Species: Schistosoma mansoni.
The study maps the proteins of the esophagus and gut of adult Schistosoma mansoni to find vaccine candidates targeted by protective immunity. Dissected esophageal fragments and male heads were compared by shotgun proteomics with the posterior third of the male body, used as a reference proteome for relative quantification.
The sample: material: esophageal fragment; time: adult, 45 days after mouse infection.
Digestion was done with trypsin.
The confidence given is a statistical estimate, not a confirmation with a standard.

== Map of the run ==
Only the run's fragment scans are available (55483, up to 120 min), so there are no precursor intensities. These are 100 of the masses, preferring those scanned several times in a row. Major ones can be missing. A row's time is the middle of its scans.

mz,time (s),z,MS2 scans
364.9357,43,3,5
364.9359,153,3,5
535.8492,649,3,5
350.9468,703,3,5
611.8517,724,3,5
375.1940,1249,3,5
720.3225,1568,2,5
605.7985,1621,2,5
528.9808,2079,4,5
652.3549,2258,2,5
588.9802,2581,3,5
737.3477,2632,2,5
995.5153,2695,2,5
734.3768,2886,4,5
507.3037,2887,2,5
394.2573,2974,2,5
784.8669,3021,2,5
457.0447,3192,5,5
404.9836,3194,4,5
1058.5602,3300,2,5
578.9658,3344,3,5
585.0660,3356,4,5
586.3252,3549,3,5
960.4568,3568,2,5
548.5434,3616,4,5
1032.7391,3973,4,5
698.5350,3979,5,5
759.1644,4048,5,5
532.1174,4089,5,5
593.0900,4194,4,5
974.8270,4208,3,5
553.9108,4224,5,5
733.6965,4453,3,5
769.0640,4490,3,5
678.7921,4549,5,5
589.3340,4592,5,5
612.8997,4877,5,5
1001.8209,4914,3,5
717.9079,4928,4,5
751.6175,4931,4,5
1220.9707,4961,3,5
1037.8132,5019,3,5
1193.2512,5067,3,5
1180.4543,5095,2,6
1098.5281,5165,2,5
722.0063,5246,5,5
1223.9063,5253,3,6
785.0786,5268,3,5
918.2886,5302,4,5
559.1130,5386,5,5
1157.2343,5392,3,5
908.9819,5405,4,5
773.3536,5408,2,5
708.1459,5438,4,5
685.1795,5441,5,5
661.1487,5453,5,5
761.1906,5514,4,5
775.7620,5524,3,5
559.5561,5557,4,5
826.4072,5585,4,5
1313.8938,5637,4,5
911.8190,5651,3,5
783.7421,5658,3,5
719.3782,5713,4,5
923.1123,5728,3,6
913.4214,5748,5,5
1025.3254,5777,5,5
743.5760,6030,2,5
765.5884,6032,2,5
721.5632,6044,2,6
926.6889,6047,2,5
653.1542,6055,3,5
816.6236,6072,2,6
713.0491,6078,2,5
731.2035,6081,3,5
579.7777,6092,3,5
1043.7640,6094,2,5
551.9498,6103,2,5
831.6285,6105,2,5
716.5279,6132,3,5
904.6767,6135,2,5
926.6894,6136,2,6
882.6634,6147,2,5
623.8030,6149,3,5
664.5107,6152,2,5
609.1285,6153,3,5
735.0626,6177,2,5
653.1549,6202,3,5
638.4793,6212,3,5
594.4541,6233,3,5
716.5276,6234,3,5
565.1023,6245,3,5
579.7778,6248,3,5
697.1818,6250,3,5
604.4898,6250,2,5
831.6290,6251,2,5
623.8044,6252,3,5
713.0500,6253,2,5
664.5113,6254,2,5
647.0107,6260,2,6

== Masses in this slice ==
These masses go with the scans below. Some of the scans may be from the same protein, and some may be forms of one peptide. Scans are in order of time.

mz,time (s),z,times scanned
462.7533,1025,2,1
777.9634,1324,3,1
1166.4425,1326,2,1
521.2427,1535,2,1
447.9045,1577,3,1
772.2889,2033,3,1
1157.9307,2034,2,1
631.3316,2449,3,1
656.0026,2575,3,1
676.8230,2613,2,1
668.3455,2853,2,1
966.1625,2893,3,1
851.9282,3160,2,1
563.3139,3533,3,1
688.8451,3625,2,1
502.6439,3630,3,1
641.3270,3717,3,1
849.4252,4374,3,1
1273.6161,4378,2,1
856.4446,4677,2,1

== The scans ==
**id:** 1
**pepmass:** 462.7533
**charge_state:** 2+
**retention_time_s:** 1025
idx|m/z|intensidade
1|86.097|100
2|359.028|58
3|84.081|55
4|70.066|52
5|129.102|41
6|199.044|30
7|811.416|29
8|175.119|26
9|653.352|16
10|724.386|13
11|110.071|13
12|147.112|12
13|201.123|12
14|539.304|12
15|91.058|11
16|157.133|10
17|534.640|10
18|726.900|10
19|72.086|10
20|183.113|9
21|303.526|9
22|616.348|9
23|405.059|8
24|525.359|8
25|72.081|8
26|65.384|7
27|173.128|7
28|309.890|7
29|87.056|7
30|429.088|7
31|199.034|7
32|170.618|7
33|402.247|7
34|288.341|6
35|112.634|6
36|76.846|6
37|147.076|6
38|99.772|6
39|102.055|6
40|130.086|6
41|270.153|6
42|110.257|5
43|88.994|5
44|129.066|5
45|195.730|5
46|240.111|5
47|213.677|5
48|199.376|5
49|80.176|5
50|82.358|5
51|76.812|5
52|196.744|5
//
Matched peaks: 175.119 is y1, 402.247 is y3, 539.304 is y4, 270.153 is y4^2+, 653.352 is y5, 724.386 is y6, 811.416 is y7, 201.123 is b2, 183.113 is b2-H2O, 173.128 is a2, 86.097 is imm L/I, 87.056 is imm N, 110.071 is imm H
Call: LSANHNIR (confident)
From: RNA helicase (G4V8E4)

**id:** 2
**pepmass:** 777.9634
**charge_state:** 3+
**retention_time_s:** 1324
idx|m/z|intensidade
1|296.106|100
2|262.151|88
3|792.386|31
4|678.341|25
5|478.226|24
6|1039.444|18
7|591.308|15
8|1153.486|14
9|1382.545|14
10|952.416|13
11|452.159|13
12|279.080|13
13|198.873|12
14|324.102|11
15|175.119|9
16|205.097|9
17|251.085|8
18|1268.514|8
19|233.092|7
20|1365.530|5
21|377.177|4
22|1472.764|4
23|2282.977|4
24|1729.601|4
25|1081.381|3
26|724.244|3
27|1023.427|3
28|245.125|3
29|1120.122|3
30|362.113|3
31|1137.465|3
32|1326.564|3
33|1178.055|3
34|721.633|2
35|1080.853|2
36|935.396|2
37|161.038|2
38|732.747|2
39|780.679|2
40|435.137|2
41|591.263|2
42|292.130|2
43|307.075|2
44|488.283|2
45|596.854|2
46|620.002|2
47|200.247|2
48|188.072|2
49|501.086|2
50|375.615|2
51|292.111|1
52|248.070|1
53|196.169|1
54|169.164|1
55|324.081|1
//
Matched peaks: 175.119 is y1, 262.151 is y2, 377.177 is y3, 478.226 is y4, 591.308 is y5, 678.341 is y6, 792.386 is y7, 952.416 is y8, 1039.444 is y9, 1153.486 is y10, 1268.514 is y11, 1382.545 is y12, 324.102 is b2, 452.159 is b3, 245.125 is y2-NH3, 935.396 is y8-NH3, 1365.530 is y12-NH3, 435.137 is b3-NH3, 296.106 is a2, 248.070 is internal-SC[+57.0215], 292.130 is internal-YQ, 362.113 is internal-C[+57.0215]NS
Call: C[+57.0215]YQC[+57.0215]NSHNDNSC[+57.0215]NSITDSR (confident)
From: Protein sleepless (G4LWX6)

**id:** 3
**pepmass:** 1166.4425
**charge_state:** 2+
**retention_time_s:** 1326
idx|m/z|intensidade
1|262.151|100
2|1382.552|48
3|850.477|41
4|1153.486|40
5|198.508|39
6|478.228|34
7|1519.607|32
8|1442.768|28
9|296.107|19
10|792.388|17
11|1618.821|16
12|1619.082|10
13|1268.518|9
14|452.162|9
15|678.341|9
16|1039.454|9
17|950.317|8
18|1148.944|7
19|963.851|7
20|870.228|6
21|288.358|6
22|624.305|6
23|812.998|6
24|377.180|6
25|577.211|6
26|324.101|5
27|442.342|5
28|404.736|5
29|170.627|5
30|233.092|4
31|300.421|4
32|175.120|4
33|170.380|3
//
The same neutral mass as scan 2, at another charge and at about the same time. The peaks in common include that scan's y3, y4, y6, y7, y9, y10, y11 and y12.
Matched peaks: 175.120 is y1, 262.151 is y2, 377.180 is y3, 478.228 is y4, 678.341 is y6, 792.388 is y7, 1039.454 is y9, 1153.486 is y10, 1268.518 is y11, 1382.552 is y12, 1519.607 is y13, 324.101 is b2, 452.162 is b3, 950.317 is b7, 296.107 is a2
Call: C[+57.0215]YQC[+57.0215]NSHNDNSC[+57.0215]NSITDSR (confident)
From: Protein sleepless (G4LWX6)

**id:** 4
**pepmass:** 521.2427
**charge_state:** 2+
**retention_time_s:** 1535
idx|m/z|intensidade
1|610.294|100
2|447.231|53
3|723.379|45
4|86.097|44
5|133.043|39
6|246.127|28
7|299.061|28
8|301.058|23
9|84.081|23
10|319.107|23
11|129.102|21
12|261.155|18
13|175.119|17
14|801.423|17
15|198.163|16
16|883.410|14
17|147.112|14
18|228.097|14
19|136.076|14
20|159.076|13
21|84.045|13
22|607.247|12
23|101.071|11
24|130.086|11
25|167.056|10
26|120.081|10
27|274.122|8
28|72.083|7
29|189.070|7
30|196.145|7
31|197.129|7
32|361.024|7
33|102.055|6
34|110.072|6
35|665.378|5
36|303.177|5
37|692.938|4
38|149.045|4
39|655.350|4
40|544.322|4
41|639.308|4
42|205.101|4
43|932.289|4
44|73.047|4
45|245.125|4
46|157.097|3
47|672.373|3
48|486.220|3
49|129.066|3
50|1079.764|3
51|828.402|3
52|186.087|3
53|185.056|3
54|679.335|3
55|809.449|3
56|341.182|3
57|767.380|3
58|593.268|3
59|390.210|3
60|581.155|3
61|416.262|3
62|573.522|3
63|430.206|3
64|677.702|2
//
Matched peaks: 175.119 is y1, 390.210 is y4, 447.231 is y5, 610.294 is y6, 723.379 is y7, 883.410 is y8, 159.076 is b2, 319.107 is b3, 245.125 is y2-NH3, 430.206 is y5-NH3, 593.268 is y6-NH3, 101.071 is internal-GA-CO, 129.066 is internal-GA, 186.087 is internal-GGA, 246.127 is internal-C[+57.0215]L-CO, 274.122 is internal-C[+57.0215]L, 86.097 is imm L/I, 133.043 is imm C(cam), 136.076 is imm Y
Call: SAC[+57.0215]LYGGASR (confident)
From: RNA helicase (G4V8E4)

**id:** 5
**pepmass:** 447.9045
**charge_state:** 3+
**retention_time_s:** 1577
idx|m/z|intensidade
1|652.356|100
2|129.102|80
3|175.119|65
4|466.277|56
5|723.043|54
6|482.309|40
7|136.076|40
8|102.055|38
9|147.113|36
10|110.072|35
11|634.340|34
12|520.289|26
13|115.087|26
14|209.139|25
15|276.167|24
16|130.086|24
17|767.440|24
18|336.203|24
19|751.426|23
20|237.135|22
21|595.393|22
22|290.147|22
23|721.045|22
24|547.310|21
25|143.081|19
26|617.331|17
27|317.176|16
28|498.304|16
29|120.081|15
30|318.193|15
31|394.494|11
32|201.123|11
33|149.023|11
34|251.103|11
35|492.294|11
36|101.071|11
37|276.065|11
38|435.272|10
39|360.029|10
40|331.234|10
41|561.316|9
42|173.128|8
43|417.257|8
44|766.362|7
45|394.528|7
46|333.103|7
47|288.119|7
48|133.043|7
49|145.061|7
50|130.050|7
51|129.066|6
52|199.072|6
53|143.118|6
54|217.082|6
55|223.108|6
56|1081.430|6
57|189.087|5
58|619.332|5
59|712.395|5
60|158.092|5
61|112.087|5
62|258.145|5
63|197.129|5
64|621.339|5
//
Matched peaks: 147.113 is y1, 331.234 is y3, 547.310 is y5, 634.340 is y6, 237.135 is b2, 336.203 is b3, 435.272 is b4, 492.294 is b5, 129.102 is y1-H2O, 130.086 is y1-NH3, 318.193 is b3-H2O, 417.257 is b4-H2O, 561.316 is b6-H2O, 209.139 is a2, 288.119 is internal-SEA, 102.055 is imm E, 110.072 is imm H
Call: HVVVGSESSEALK (confident)
From: Transport and Golgi organization protein 1 (A0A3Q0KDP6)

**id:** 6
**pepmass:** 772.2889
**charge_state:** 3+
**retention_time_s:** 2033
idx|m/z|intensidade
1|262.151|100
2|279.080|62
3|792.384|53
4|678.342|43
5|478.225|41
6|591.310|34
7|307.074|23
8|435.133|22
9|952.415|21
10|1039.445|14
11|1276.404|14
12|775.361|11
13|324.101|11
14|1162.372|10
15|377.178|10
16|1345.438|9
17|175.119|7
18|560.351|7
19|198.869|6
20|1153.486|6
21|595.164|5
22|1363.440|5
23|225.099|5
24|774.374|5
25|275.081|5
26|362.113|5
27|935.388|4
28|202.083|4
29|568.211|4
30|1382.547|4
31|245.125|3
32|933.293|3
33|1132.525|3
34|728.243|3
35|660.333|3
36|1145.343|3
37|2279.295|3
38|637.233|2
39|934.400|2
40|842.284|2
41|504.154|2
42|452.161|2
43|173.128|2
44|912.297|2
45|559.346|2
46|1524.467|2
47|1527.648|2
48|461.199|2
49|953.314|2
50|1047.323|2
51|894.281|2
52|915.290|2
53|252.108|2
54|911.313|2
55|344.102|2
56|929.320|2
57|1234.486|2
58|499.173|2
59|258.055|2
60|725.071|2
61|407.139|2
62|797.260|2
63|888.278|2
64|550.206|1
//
Against scan 2, this peptide measures about 17.02 Da lighter. Shared peaks include scan 2's y4, y5, y6, y7, y8, y9, y10 and y12. Moved by the same mass: that scan's b2 to 307.074, b3 to 435.133.
Matched peaks: 175.119 is y1, 262.151 is y2, 377.178 is y3, 478.225 is y4, 591.310 is y5, 678.342 is y6, 792.384 is y7, 952.415 is y8, 1039.445 is y9, 1153.486 is y10, 1382.547 is y12, 307.074 is b2, 435.133 is b3, 595.164 is b4, 933.293 is b7, 1162.372 is b9, 1276.404 is b10, 1363.440 is b11, 245.125 is y2-NH3, 461.199 is y4-NH3, 660.333 is y6-H2O, 774.374 is y7-H2O, 775.361 is y7-NH3, 934.400 is y8-H2O, 935.388 is y8-NH3, 915.290 is b7-H2O, 1145.343 is b9-NH3, 1345.438 is b11-H2O, 279.080 is a2, 407.139 is a3, 202.083 is internal-NS, 225.099 is internal-SH, 252.108 is internal-HN, 275.081 is internal-C[+57.0215]N, 344.102 is internal-C[+57.0215]NS-H2O, 362.113 is internal-C[+57.0215]NS, 452.161 is internal-YQC[+57.0215], 499.173 is internal-C[+57.0215]NSH
Call: C[+39.9949]YQC[+57.0215]NSHNDNSC[+57.0215]NSITDSR (likely)
From: Protein sleepless (G4LWX6), if the peptide is right

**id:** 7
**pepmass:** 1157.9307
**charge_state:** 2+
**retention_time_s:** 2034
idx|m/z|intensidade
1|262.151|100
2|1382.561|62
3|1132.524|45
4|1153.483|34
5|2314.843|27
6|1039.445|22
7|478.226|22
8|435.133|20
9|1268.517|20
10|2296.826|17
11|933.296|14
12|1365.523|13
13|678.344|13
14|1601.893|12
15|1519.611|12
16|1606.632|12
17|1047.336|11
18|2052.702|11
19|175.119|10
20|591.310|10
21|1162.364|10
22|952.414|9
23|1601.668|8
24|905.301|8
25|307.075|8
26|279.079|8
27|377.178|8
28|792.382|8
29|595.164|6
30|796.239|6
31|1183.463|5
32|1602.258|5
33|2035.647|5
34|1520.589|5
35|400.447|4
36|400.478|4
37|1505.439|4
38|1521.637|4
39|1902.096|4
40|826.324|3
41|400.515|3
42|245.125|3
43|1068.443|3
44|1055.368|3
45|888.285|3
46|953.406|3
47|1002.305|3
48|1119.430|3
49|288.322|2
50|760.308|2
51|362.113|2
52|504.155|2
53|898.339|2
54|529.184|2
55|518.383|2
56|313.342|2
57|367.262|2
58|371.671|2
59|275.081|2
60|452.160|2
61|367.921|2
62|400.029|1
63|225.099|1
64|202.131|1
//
Compared with scan 2, the neutral mass is about 17.02 Da lighter. Shared peaks include that scan's y5, y6, y7, y8, y9, y10, y11 and y12. Shifted by that mass: that scan's b2 to 307.075, b3 to 435.133.
Matched peaks: 175.119 is y1, 262.151 is y2, 377.178 is y3, 478.226 is y4, 591.310 is y5, 678.344 is y6, 792.382 is y7, 952.414 is y8, 1039.445 is y9, 1153.483 is y10, 1268.517 is y11, 1382.561 is y12, 1519.611 is y13, 760.308 is y13^2+, 307.075 is b2, 435.133 is b3, 595.164 is b4, 796.239 is b6, 933.296 is b7, 1047.336 is b8, 1162.364 is b9, 245.125 is y2-NH3, 1365.523 is y12-NH3, 279.079 is a2, 905.301 is a7, 2314.843 is parent, 225.099 is internal-SH, 275.081 is internal-C[+57.0215]N, 362.113 is internal-C[+57.0215]NS, 452.160 is internal-YQC[+57.0215]
Call: C[+39.9949]YQC[+57.0215]NSHNDNSC[+57.0215]NSITDSR (likely)
From: Protein sleepless (G4LWX6), if the peptide is right

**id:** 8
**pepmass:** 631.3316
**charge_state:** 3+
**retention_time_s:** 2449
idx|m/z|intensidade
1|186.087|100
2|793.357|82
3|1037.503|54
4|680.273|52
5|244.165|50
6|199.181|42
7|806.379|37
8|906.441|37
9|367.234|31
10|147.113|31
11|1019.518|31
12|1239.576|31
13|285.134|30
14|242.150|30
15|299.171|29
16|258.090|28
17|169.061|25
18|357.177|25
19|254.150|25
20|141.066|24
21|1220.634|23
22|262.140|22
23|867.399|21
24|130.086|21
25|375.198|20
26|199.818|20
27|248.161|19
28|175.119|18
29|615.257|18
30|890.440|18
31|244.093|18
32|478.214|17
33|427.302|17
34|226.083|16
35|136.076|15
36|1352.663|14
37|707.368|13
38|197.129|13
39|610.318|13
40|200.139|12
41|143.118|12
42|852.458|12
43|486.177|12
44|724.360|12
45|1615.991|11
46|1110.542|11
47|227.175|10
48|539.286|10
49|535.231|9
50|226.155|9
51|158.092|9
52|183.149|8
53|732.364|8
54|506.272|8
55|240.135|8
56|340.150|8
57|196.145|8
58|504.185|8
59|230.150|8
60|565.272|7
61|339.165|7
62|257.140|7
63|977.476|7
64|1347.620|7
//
Matched peaks: 147.113 is y1, 248.161 is y2, 539.286 is y4, 610.318 is y5, 724.360 is y6, 852.458 is y7, 1110.542 is y9, 1239.576 is y10, 1352.663 is y11, 186.087 is b2, 299.171 is b3, 130.086 is y1-NH3, 230.150 is y2-H2O, 732.364 is y12-NH3^2+, 169.061 is b2-NH3, 158.092 is a2, 136.076 is imm Y
Call: ANLIQIEEEKNAYQTK (confident)
From: Transport and Golgi organization protein 1 (A0A3Q0KDP6)
Another precursor seems to contribute: QDLLLSDSEDK, charge 2, m/z 631.81; its peaks: 244.093 is b2, 262.140 is y2, 357.177 is b3, 478.214 is y4, 680.273 is y6, 793.357 is y7, 906.441 is y8, 1019.518 is y9

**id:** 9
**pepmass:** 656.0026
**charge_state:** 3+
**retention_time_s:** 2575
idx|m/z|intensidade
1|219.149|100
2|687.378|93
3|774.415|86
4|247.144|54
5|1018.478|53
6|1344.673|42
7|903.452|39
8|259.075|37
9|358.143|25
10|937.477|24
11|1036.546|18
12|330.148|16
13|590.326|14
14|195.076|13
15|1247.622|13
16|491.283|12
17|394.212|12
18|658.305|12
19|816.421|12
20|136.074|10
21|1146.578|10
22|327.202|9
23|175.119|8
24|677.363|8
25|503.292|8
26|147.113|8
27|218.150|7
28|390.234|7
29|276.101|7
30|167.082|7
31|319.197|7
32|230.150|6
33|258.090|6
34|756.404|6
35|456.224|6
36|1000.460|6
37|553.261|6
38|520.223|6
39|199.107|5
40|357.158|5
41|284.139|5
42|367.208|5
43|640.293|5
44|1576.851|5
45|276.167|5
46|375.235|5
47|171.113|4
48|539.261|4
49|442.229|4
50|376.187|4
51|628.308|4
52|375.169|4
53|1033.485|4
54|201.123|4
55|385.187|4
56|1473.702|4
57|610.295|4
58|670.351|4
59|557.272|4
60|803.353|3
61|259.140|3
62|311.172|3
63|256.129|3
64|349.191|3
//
Matched peaks: 175.119 is y1, 276.167 is y2, 375.235 is y3, 503.292 is y4, 590.326 is y5, 687.378 is y6, 816.421 is y7, 903.452 is y8, 1018.478 is y9, 1146.578 is y10, 1247.622 is y11, 1344.673 is y12, 247.144 is b2, 394.212 is b3, 259.140 is y2-NH3, 670.351 is y6-NH3, 219.149 is a2, 171.113 is internal-PT-CO, 199.107 is internal-PT, 201.123 is internal-VT, 230.150 is internal-TK, 327.202 is internal-PTK, 376.187 is internal-FVE, 442.229 is internal-PTKD, 658.305 is internal-PTKDSE
Call: FVFVEPTKDSEPSQVTR (confident)
From: Putative 4-hydroxyphenylpyruvate dioxygenase (A0A5K4E9B3)

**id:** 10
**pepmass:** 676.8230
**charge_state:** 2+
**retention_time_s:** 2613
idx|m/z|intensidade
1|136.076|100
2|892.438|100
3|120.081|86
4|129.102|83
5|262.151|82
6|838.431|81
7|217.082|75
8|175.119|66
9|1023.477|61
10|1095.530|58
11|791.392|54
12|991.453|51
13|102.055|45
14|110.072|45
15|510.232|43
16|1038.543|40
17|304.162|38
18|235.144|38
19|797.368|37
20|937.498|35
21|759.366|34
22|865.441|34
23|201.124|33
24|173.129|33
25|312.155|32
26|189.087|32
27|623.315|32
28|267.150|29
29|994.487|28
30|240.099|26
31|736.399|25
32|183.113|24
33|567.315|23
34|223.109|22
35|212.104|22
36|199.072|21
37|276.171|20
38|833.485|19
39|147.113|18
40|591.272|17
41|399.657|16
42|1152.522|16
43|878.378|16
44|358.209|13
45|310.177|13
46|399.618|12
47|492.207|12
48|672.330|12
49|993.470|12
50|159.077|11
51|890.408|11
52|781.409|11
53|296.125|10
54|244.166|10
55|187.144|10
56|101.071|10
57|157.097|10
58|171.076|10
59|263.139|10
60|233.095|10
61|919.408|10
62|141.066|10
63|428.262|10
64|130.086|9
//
Matched peaks: 175.119 is y1, 262.151 is y2, 492.207 is y4, 591.272 is y5, 791.392 is y7, 892.438 is y8, 1023.477 is y9, 1152.522 is y10, 201.124 is b2, 183.113 is b2-H2O, 312.155 is b3-H2O, 173.129 is a2, 102.055 is imm E
Call: LSEMTLSVDDSR (confident)
From: Transport and Golgi organization protein 1 (A0A3Q0KDP6)
Another precursor seems to contribute: SEVTVGVDGSLYK, charge 2, m/z 677.35; its peaks: 147.113 is y1, 217.082 is b2, 310.177 is y2, 567.315 is y5, 781.409 is y7, 838.431 is y8, 937.498 is y9, 1038.543 is y10

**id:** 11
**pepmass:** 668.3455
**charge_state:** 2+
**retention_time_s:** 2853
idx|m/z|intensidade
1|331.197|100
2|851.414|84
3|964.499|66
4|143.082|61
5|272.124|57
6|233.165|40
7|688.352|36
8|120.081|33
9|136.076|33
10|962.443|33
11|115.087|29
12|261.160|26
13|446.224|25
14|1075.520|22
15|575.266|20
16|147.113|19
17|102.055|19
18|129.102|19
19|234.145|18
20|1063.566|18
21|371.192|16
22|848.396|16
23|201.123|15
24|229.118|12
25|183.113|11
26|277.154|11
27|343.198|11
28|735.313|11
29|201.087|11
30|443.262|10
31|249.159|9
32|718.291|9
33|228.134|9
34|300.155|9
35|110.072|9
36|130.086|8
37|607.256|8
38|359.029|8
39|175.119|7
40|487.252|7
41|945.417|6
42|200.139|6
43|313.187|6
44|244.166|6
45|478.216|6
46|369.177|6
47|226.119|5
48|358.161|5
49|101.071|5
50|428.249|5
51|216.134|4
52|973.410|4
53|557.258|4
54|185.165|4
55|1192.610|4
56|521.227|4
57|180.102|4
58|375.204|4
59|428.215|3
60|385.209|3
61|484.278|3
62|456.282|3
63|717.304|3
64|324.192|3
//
Matched peaks: 147.113 is y1, 234.145 is y2, 478.216 is y4, 607.256 is y5, 735.313 is y6, 848.396 is y7, 962.443 is y8, 1075.520 is y9, 261.160 is b2, 129.102 is y1-H2O, 130.086 is y1-NH3, 216.134 is y2-H2O, 717.304 is y6-H2O, 718.291 is y6-NH3, 945.417 is y8-NH3, 233.165 is a2, 375.204 is internal-FIN, 101.071 is imm Q, 102.055 is imm E, 120.081 is imm F
Call: IFINIQEDESK (confident)
From: Putative 4-hydroxyphenylpyruvate dioxygenase (A0A5K4E9B3)
Another precursor seems to contribute: AAEVLYLEDPSK, charge 2, m/z 667.85; its peaks: 143.082 is b2, 272.124 is b3, 331.197 is y3, 371.192 is b4, 446.224 is y4, 484.278 is b5, 575.266 is y5, 688.352 is y6, 851.414 is y7, 964.499 is y8, 1063.566 is y9, 1192.610 is y10

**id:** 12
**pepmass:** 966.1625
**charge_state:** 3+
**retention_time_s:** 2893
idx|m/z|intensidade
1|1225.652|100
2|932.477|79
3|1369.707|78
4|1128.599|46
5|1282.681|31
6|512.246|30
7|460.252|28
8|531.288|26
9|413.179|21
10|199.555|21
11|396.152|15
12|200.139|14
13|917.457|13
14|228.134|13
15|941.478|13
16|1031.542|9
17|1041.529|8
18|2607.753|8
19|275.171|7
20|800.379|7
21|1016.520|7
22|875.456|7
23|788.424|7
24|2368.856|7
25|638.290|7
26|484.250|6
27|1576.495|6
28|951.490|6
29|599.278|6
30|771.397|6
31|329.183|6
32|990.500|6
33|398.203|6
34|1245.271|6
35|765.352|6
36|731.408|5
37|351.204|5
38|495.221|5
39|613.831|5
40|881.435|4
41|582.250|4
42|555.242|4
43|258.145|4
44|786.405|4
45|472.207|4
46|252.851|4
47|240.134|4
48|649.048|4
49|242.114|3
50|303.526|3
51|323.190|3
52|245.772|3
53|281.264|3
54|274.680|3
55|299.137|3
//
Matched peaks: -
Call: no reliable match

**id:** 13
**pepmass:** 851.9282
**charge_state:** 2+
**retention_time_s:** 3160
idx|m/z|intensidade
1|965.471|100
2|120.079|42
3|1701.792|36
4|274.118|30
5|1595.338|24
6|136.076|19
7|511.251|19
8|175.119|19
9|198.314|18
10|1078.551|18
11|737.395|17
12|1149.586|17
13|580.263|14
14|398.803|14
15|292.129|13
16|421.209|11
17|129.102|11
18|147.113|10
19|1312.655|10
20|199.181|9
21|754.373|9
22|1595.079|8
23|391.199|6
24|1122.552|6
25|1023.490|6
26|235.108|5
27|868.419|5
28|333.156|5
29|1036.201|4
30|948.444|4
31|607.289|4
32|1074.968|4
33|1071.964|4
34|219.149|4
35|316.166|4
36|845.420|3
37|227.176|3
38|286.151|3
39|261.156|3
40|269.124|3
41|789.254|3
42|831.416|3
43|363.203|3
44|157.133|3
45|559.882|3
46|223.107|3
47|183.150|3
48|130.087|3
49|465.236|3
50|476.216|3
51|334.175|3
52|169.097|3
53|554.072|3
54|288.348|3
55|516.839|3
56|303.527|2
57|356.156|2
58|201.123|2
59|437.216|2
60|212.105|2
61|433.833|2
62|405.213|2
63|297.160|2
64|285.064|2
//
Matched peaks: 147.113 is y1, 261.156 is y2, 511.251 is y4, 754.373 is y7, 868.419 is y8, 965.471 is y9, 1078.551 is y10, 1149.586 is y11, 1312.655 is y12, 292.129 is b3, 391.199 is b4, 129.102 is y1-H2O, 130.087 is y1-NH3, 948.444 is y9-NH3, 274.118 is b3-H2O, 607.289 is b6-H2O, 363.203 is a4, 212.105 is internal-PN, 235.108 is internal-SF, 269.124 is internal-PNG, 316.166 is internal-SFV-H2O, 334.175 is internal-SFV, 356.156 is internal-PNGS, 120.079 is imm F, 136.076 is imm Y
Call: GSFVYALPNGSVSYNK (confident)
From: Proteasome activator PA28-gamma (PA28-gamma, C1LZ83)

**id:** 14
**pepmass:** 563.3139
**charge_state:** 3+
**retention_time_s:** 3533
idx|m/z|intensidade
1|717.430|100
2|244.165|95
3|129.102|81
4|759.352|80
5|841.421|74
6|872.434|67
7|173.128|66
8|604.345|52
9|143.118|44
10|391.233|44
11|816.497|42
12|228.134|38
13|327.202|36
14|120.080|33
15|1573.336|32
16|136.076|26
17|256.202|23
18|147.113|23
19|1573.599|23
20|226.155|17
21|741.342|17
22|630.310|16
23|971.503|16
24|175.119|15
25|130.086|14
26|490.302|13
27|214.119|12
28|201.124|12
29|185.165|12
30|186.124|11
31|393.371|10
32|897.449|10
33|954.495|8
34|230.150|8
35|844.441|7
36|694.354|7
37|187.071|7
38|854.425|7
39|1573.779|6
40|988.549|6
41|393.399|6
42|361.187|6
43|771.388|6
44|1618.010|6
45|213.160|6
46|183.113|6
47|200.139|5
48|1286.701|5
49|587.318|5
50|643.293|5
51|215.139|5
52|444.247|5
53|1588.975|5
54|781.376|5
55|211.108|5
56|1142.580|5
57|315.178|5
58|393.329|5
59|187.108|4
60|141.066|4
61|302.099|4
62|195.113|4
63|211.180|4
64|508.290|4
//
Matched peaks: 147.113 is y1, 244.165 is y2, 391.233 is y3, 490.302 is y4, 604.345 is y5, 717.430 is y6, 816.497 is y7, 230.150 is b2, 444.247 is b4, 630.310 is b6, 759.352 is b7, 872.434 is b8, 971.503 is b9, 129.102 is y1-H2O, 130.086 is y1-NH3, 226.155 is y2-H2O, 587.318 is y5-NH3, 741.342 is b7-H2O, 854.425 is b8-H2O, 844.441 is a8, 185.165 is internal-LV-CO, 186.124 is internal-NV-CO, 187.071 is internal-GE, 200.139 is internal-LN-CO, 213.160 is internal-LV, 214.119 is internal-NV, 228.134 is internal-LN, 302.099 is internal-DGE, 327.202 is internal-VLN, 361.187 is internal-NVF, 120.080 is imm F
Call: TKVDGEELVLNVFPK (confident)
From: Proteasome activator PA28-gamma (PA28-gamma, C1LZ83)

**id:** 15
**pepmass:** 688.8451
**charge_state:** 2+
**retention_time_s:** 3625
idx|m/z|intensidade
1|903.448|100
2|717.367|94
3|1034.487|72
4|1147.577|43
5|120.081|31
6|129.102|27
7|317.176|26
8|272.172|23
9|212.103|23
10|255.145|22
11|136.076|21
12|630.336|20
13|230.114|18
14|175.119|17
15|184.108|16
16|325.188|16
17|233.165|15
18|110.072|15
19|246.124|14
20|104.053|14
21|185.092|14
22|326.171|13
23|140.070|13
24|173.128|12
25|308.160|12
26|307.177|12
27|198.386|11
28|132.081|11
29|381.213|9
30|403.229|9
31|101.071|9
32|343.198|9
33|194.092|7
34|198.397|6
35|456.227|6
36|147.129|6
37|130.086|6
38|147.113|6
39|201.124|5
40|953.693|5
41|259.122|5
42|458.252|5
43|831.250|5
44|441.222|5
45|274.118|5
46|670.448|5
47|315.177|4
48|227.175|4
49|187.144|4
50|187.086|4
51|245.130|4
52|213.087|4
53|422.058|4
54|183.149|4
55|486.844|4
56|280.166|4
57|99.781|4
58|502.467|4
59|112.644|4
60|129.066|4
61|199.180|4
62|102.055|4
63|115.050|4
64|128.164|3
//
Matched peaks: 175.119 is y1, 272.172 is y2, 458.252 is y3, 630.336 is y5, 717.367 is y6, 903.448 is y7, 1034.487 is y8, 1147.577 is y9, 230.114 is b2, 343.198 is b3, 255.145 is y2-NH3, 441.222 is y3-NH3, 212.103 is b2-H2O, 213.087 is b2-NH3, 325.188 is b3-H2O, 326.171 is b3-NH3, 456.227 is b4-H2O, 101.071 is a1, 245.130 is internal-LM, 246.124 is internal-WS-CO, 274.118 is internal-WS, 104.053 is imm M
Call: QTLMWSATWPR (confident)
From: RNA helicase (G4V8E4)

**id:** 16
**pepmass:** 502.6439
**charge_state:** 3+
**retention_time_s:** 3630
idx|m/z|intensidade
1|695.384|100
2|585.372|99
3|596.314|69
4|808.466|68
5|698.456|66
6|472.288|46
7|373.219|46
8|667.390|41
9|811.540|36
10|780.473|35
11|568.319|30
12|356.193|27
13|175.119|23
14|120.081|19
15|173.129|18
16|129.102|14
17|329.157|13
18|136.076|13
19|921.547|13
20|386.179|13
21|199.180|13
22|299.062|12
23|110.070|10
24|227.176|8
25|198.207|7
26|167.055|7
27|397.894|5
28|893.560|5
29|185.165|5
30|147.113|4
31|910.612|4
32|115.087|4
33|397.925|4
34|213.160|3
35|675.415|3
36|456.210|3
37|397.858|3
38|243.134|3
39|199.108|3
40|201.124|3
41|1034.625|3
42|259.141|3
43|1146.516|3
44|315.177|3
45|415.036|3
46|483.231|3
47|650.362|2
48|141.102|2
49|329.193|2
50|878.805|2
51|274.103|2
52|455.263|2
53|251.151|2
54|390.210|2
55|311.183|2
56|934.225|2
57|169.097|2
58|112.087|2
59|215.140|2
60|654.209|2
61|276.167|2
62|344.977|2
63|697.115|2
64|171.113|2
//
Matched peaks: 175.119 is y1, 276.167 is y2, 373.219 is y3, 472.288 is y4, 585.372 is y5, 698.456 is y6, 811.540 is y7, 910.612 is y8, 675.415 is y13^2+, 329.157 is b3, 386.179 is b4, 483.231 is b5, 596.314 is b6, 695.384 is b7, 808.466 is b8, 921.547 is b9, 259.141 is y2-NH3, 356.193 is y3-NH3, 455.263 is y4-NH3, 568.319 is a6, 667.390 is a7, 780.473 is a8, 893.560 is a9, 171.113 is internal-PT-CO, 185.165 is internal-IV-CO, 199.108 is internal-PT, 199.180 is internal-LI-CO, 213.160 is internal-IV, 227.176 is internal-LI, 112.087 is imm R-NH3
Call: RGDGPIVLILVPTR (confident)
From: RNA helicase (G4V8E4)

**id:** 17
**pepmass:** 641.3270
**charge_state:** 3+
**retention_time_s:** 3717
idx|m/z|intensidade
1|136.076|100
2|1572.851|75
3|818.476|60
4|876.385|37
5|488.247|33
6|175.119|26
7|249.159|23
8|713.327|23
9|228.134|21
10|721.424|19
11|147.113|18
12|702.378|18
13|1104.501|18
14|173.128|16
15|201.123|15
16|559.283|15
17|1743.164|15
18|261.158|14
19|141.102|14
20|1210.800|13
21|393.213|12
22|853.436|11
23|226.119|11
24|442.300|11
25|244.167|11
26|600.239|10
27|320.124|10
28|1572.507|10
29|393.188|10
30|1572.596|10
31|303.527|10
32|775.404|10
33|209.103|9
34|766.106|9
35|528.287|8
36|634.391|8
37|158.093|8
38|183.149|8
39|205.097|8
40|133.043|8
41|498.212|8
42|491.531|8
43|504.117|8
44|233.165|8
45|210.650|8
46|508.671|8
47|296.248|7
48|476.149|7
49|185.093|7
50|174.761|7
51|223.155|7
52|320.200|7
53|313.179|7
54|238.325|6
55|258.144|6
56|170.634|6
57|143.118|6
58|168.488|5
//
Matched peaks: 147.113 is y1, 244.167 is y4^2+, 634.391 is y5, 721.424 is y6, 818.476 is y7, 205.097 is b2, 600.239 is b5, 713.327 is b6, 876.385 is b7, 1104.501 is b9, 136.076 is imm Y
Call: FGEEHLYIDPSFVQIK (confident)
From: Transport and Golgi organization protein 1 (A0A3Q0KDP6)

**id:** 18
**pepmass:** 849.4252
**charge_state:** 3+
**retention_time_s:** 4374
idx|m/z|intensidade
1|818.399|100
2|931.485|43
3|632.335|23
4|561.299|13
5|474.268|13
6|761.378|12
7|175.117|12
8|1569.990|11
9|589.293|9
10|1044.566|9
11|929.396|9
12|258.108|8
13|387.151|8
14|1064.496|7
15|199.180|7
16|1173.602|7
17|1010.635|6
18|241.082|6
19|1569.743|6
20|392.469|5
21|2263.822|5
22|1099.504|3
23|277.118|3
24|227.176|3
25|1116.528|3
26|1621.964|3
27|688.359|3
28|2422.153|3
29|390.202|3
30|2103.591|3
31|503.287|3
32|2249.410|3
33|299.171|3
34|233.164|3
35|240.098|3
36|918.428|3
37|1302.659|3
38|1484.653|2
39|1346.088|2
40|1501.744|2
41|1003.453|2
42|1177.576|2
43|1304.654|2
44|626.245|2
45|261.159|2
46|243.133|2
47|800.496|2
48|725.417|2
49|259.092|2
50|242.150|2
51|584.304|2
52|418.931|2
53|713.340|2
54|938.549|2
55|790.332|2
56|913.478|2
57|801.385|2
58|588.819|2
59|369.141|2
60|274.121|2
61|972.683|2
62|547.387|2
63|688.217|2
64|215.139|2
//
Matched peaks: 175.117 is y1, 474.268 is y4, 561.299 is y5, 632.335 is y6, 761.378 is y7, 818.399 is y8, 931.485 is y9, 1044.566 is y10, 1173.602 is y11, 1302.659 is y12, 243.133 is b2, 790.332 is b7, 1003.453 is b10, 1116.528 is b11, 913.478 is y9-H2O, 626.245 is b6-NH3, 929.396 is b9-NH3, 1099.504 is b11-NH3, 1484.653 is b14-H2O, 215.139 is a2, 199.180 is internal-IL-CO, 227.176 is internal-IL, 240.098 is internal-QE-H2O, 241.082 is internal-EE-H2O, 242.150 is internal-IQ, 258.108 is internal-QE, 259.092 is internal-EE, 299.171 is internal-GIQ, 369.141 is internal-QEE-H2O, 387.151 is internal-QEE
Call: IEDGNNFGVGIQEEILGEASGIER (probable)
From: Proteasome activator PA28-gamma (PA28-gamma, C1LZ83)

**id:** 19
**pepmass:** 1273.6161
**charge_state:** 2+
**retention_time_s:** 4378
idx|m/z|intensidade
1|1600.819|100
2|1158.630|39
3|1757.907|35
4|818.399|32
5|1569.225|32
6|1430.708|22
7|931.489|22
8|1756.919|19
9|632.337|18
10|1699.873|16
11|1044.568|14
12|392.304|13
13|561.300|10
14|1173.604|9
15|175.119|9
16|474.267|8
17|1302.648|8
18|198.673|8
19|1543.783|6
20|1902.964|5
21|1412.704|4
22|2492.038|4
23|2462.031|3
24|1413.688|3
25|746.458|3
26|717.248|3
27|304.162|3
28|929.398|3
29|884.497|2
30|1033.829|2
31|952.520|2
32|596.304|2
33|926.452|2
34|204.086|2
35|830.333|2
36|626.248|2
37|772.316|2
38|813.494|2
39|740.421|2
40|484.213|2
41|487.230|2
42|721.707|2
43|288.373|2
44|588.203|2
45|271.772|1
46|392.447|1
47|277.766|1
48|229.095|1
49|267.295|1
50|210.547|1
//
The same neutral mass as scan 18, at another charge and at about the same time. Shared peaks include that scan's y4, y5, y6, y8, y9, y10, y11 and y12.
Matched peaks: 175.119 is y1, 304.162 is y2, 474.267 is y4, 561.300 is y5, 632.337 is y6, 818.399 is y8, 931.489 is y9, 1044.568 is y10, 1173.604 is y11, 1302.648 is y12, 1430.708 is y13, 1543.783 is y14, 1600.819 is y15, 1699.873 is y16, 1756.919 is y17, 1412.704 is y13-H2O, 1413.688 is y13-NH3, 626.248 is b6-NH3, 772.316 is b7-H2O, 830.333 is b8-NH3, 929.398 is b9-NH3, 229.095 is internal-NN, 1757.907 is y17 isotope
Call: IEDGNNFGVGIQEEILGEASGIER (probable)
From: Proteasome activator PA28-gamma (PA28-gamma, C1LZ83)

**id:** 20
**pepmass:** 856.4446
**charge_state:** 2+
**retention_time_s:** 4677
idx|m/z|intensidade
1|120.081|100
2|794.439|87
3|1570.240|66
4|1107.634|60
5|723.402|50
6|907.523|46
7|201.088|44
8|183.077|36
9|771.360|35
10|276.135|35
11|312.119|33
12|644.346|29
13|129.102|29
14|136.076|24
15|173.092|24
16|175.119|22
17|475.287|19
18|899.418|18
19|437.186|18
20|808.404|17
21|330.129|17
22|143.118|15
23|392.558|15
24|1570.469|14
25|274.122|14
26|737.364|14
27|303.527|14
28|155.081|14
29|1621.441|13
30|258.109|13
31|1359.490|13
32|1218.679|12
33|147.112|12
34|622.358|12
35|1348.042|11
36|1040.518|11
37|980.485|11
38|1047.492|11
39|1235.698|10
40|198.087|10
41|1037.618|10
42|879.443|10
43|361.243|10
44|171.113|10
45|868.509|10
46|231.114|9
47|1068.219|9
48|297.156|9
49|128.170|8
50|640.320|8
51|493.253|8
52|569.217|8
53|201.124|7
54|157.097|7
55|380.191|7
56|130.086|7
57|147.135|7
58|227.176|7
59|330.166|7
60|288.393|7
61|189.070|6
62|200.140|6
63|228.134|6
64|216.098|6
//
Matched peaks: 147.112 is y1, 361.243 is y3, 475.287 is y4, 622.358 is y5, 723.402 is y6, 794.439 is y7, 907.523 is y8, 1107.634 is y10, 1235.698 is y11, 201.088 is b2, 330.129 is b3, 129.102 is y1-H2O, 130.086 is y1-NH3, 1218.679 is y11-NH3, 183.077 is b2-H2O, 312.119 is b3-H2O, 173.092 is a2, 198.087 is internal-QS-H2O, 201.124 is internal-SL, 216.098 is internal-QS, 227.176 is internal-LL, 276.135 is internal-FQ, 120.081 is imm F
Call: EAEFQSLLATFNTLK (probable)
From: Transport and Golgi organization protein 1 (A0A3Q0KDP6)

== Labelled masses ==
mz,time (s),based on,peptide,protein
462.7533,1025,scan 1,LSANHNIR,RNA helicase (G4V8E4)
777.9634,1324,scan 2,C[+57.0215]YQC[+57.0215]NSHNDNSC[+57.0215]NSITDSR,Protein sleepless (G4LWX6)
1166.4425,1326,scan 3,C[+57.0215]YQC[+57.0215]NSHNDNSC[+57.0215]NSITDSR,Protein sleepless (G4LWX6)
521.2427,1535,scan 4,SAC[+57.0215]LYGGASR,RNA helicase (G4V8E4)
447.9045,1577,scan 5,HVVVGSESSEALK,Transport and Golgi organization protein 1 (A0A3Q0KDP6)
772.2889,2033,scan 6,C[+39.9949]YQC[+57.0215]NSHNDNSC[+57.0215]NSITDSR (uncertain),"Protein sleepless (G4LWX6), if the peptide is right"
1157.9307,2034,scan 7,C[+39.9949]YQC[+57.0215]NSHNDNSC[+57.0215]NSITDSR (uncertain),"Protein sleepless (G4LWX6), if the peptide is right"
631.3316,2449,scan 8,ANLIQIEEEKNAYQTK,Transport and Golgi organization protein 1 (A0A3Q0KDP6)
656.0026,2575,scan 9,FVFVEPTKDSEPSQVTR,Putative 4-hydroxyphenylpyruvate dioxygenase (A0A5K4E9B3)
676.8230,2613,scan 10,LSEMTLSVDDSR,Transport and Golgi organization protein 1 (A0A3Q0KDP6)
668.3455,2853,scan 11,IFINIQEDESK,Putative 4-hydroxyphenylpyruvate dioxygenase (A0A5K4E9B3)
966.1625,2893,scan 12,unknown,-
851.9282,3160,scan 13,GSFVYALPNGSVSYNK,PA28-gamma
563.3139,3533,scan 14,TKVDGEELVLNVFPK,PA28-gamma
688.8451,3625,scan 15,QTLMWSATWPR,RNA helicase (G4V8E4)
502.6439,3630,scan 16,RGDGPIVLILVPTR,RNA helicase (G4V8E4)
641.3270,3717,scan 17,FGEEHLYIDPSFVQIK,Transport and Golgi organization protein 1 (A0A3Q0KDP6)
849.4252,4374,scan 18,IEDGNNFGVGIQEEILGEASGIER,PA28-gamma
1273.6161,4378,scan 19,IEDGNNFGVGIQEEILGEASGIER,PA28-gamma
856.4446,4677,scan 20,EAEFQSLLATFNTLK,Transport and Golgi organization protein 1 (A0A3Q0KDP6)

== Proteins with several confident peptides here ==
- Scans 1, 4, 15 and 16: 4 peptides of RNA helicase (G4V8E4). These scans cover residues 147-160, 181-190, 257-267 and 290-297 of its 875 residues.
- Scans 5, 8, 10, 17 and 20: 5 peptides of Transport and Golgi organization protein 1 (A0A3Q0KDP6). These scans cover residues 85-100, 888-899, 1016-1030, 1155-1170 and 1192-1204 of its 1424 residues.
- Scans 9 and 11: 2 peptides of Putative 4-hydroxyphenylpyruvate dioxygenase (A0A5K4E9B3). These scans cover residues 211-221 and 254-270 of its 398 residues.
- Scans 13, 14, 18 and 19: 3 peptides of Proteasome activator PA28-gamma (PA28-gamma, C1LZ83). These scans cover residues 15-29, 94-109 and 143-166 of its 250 residues.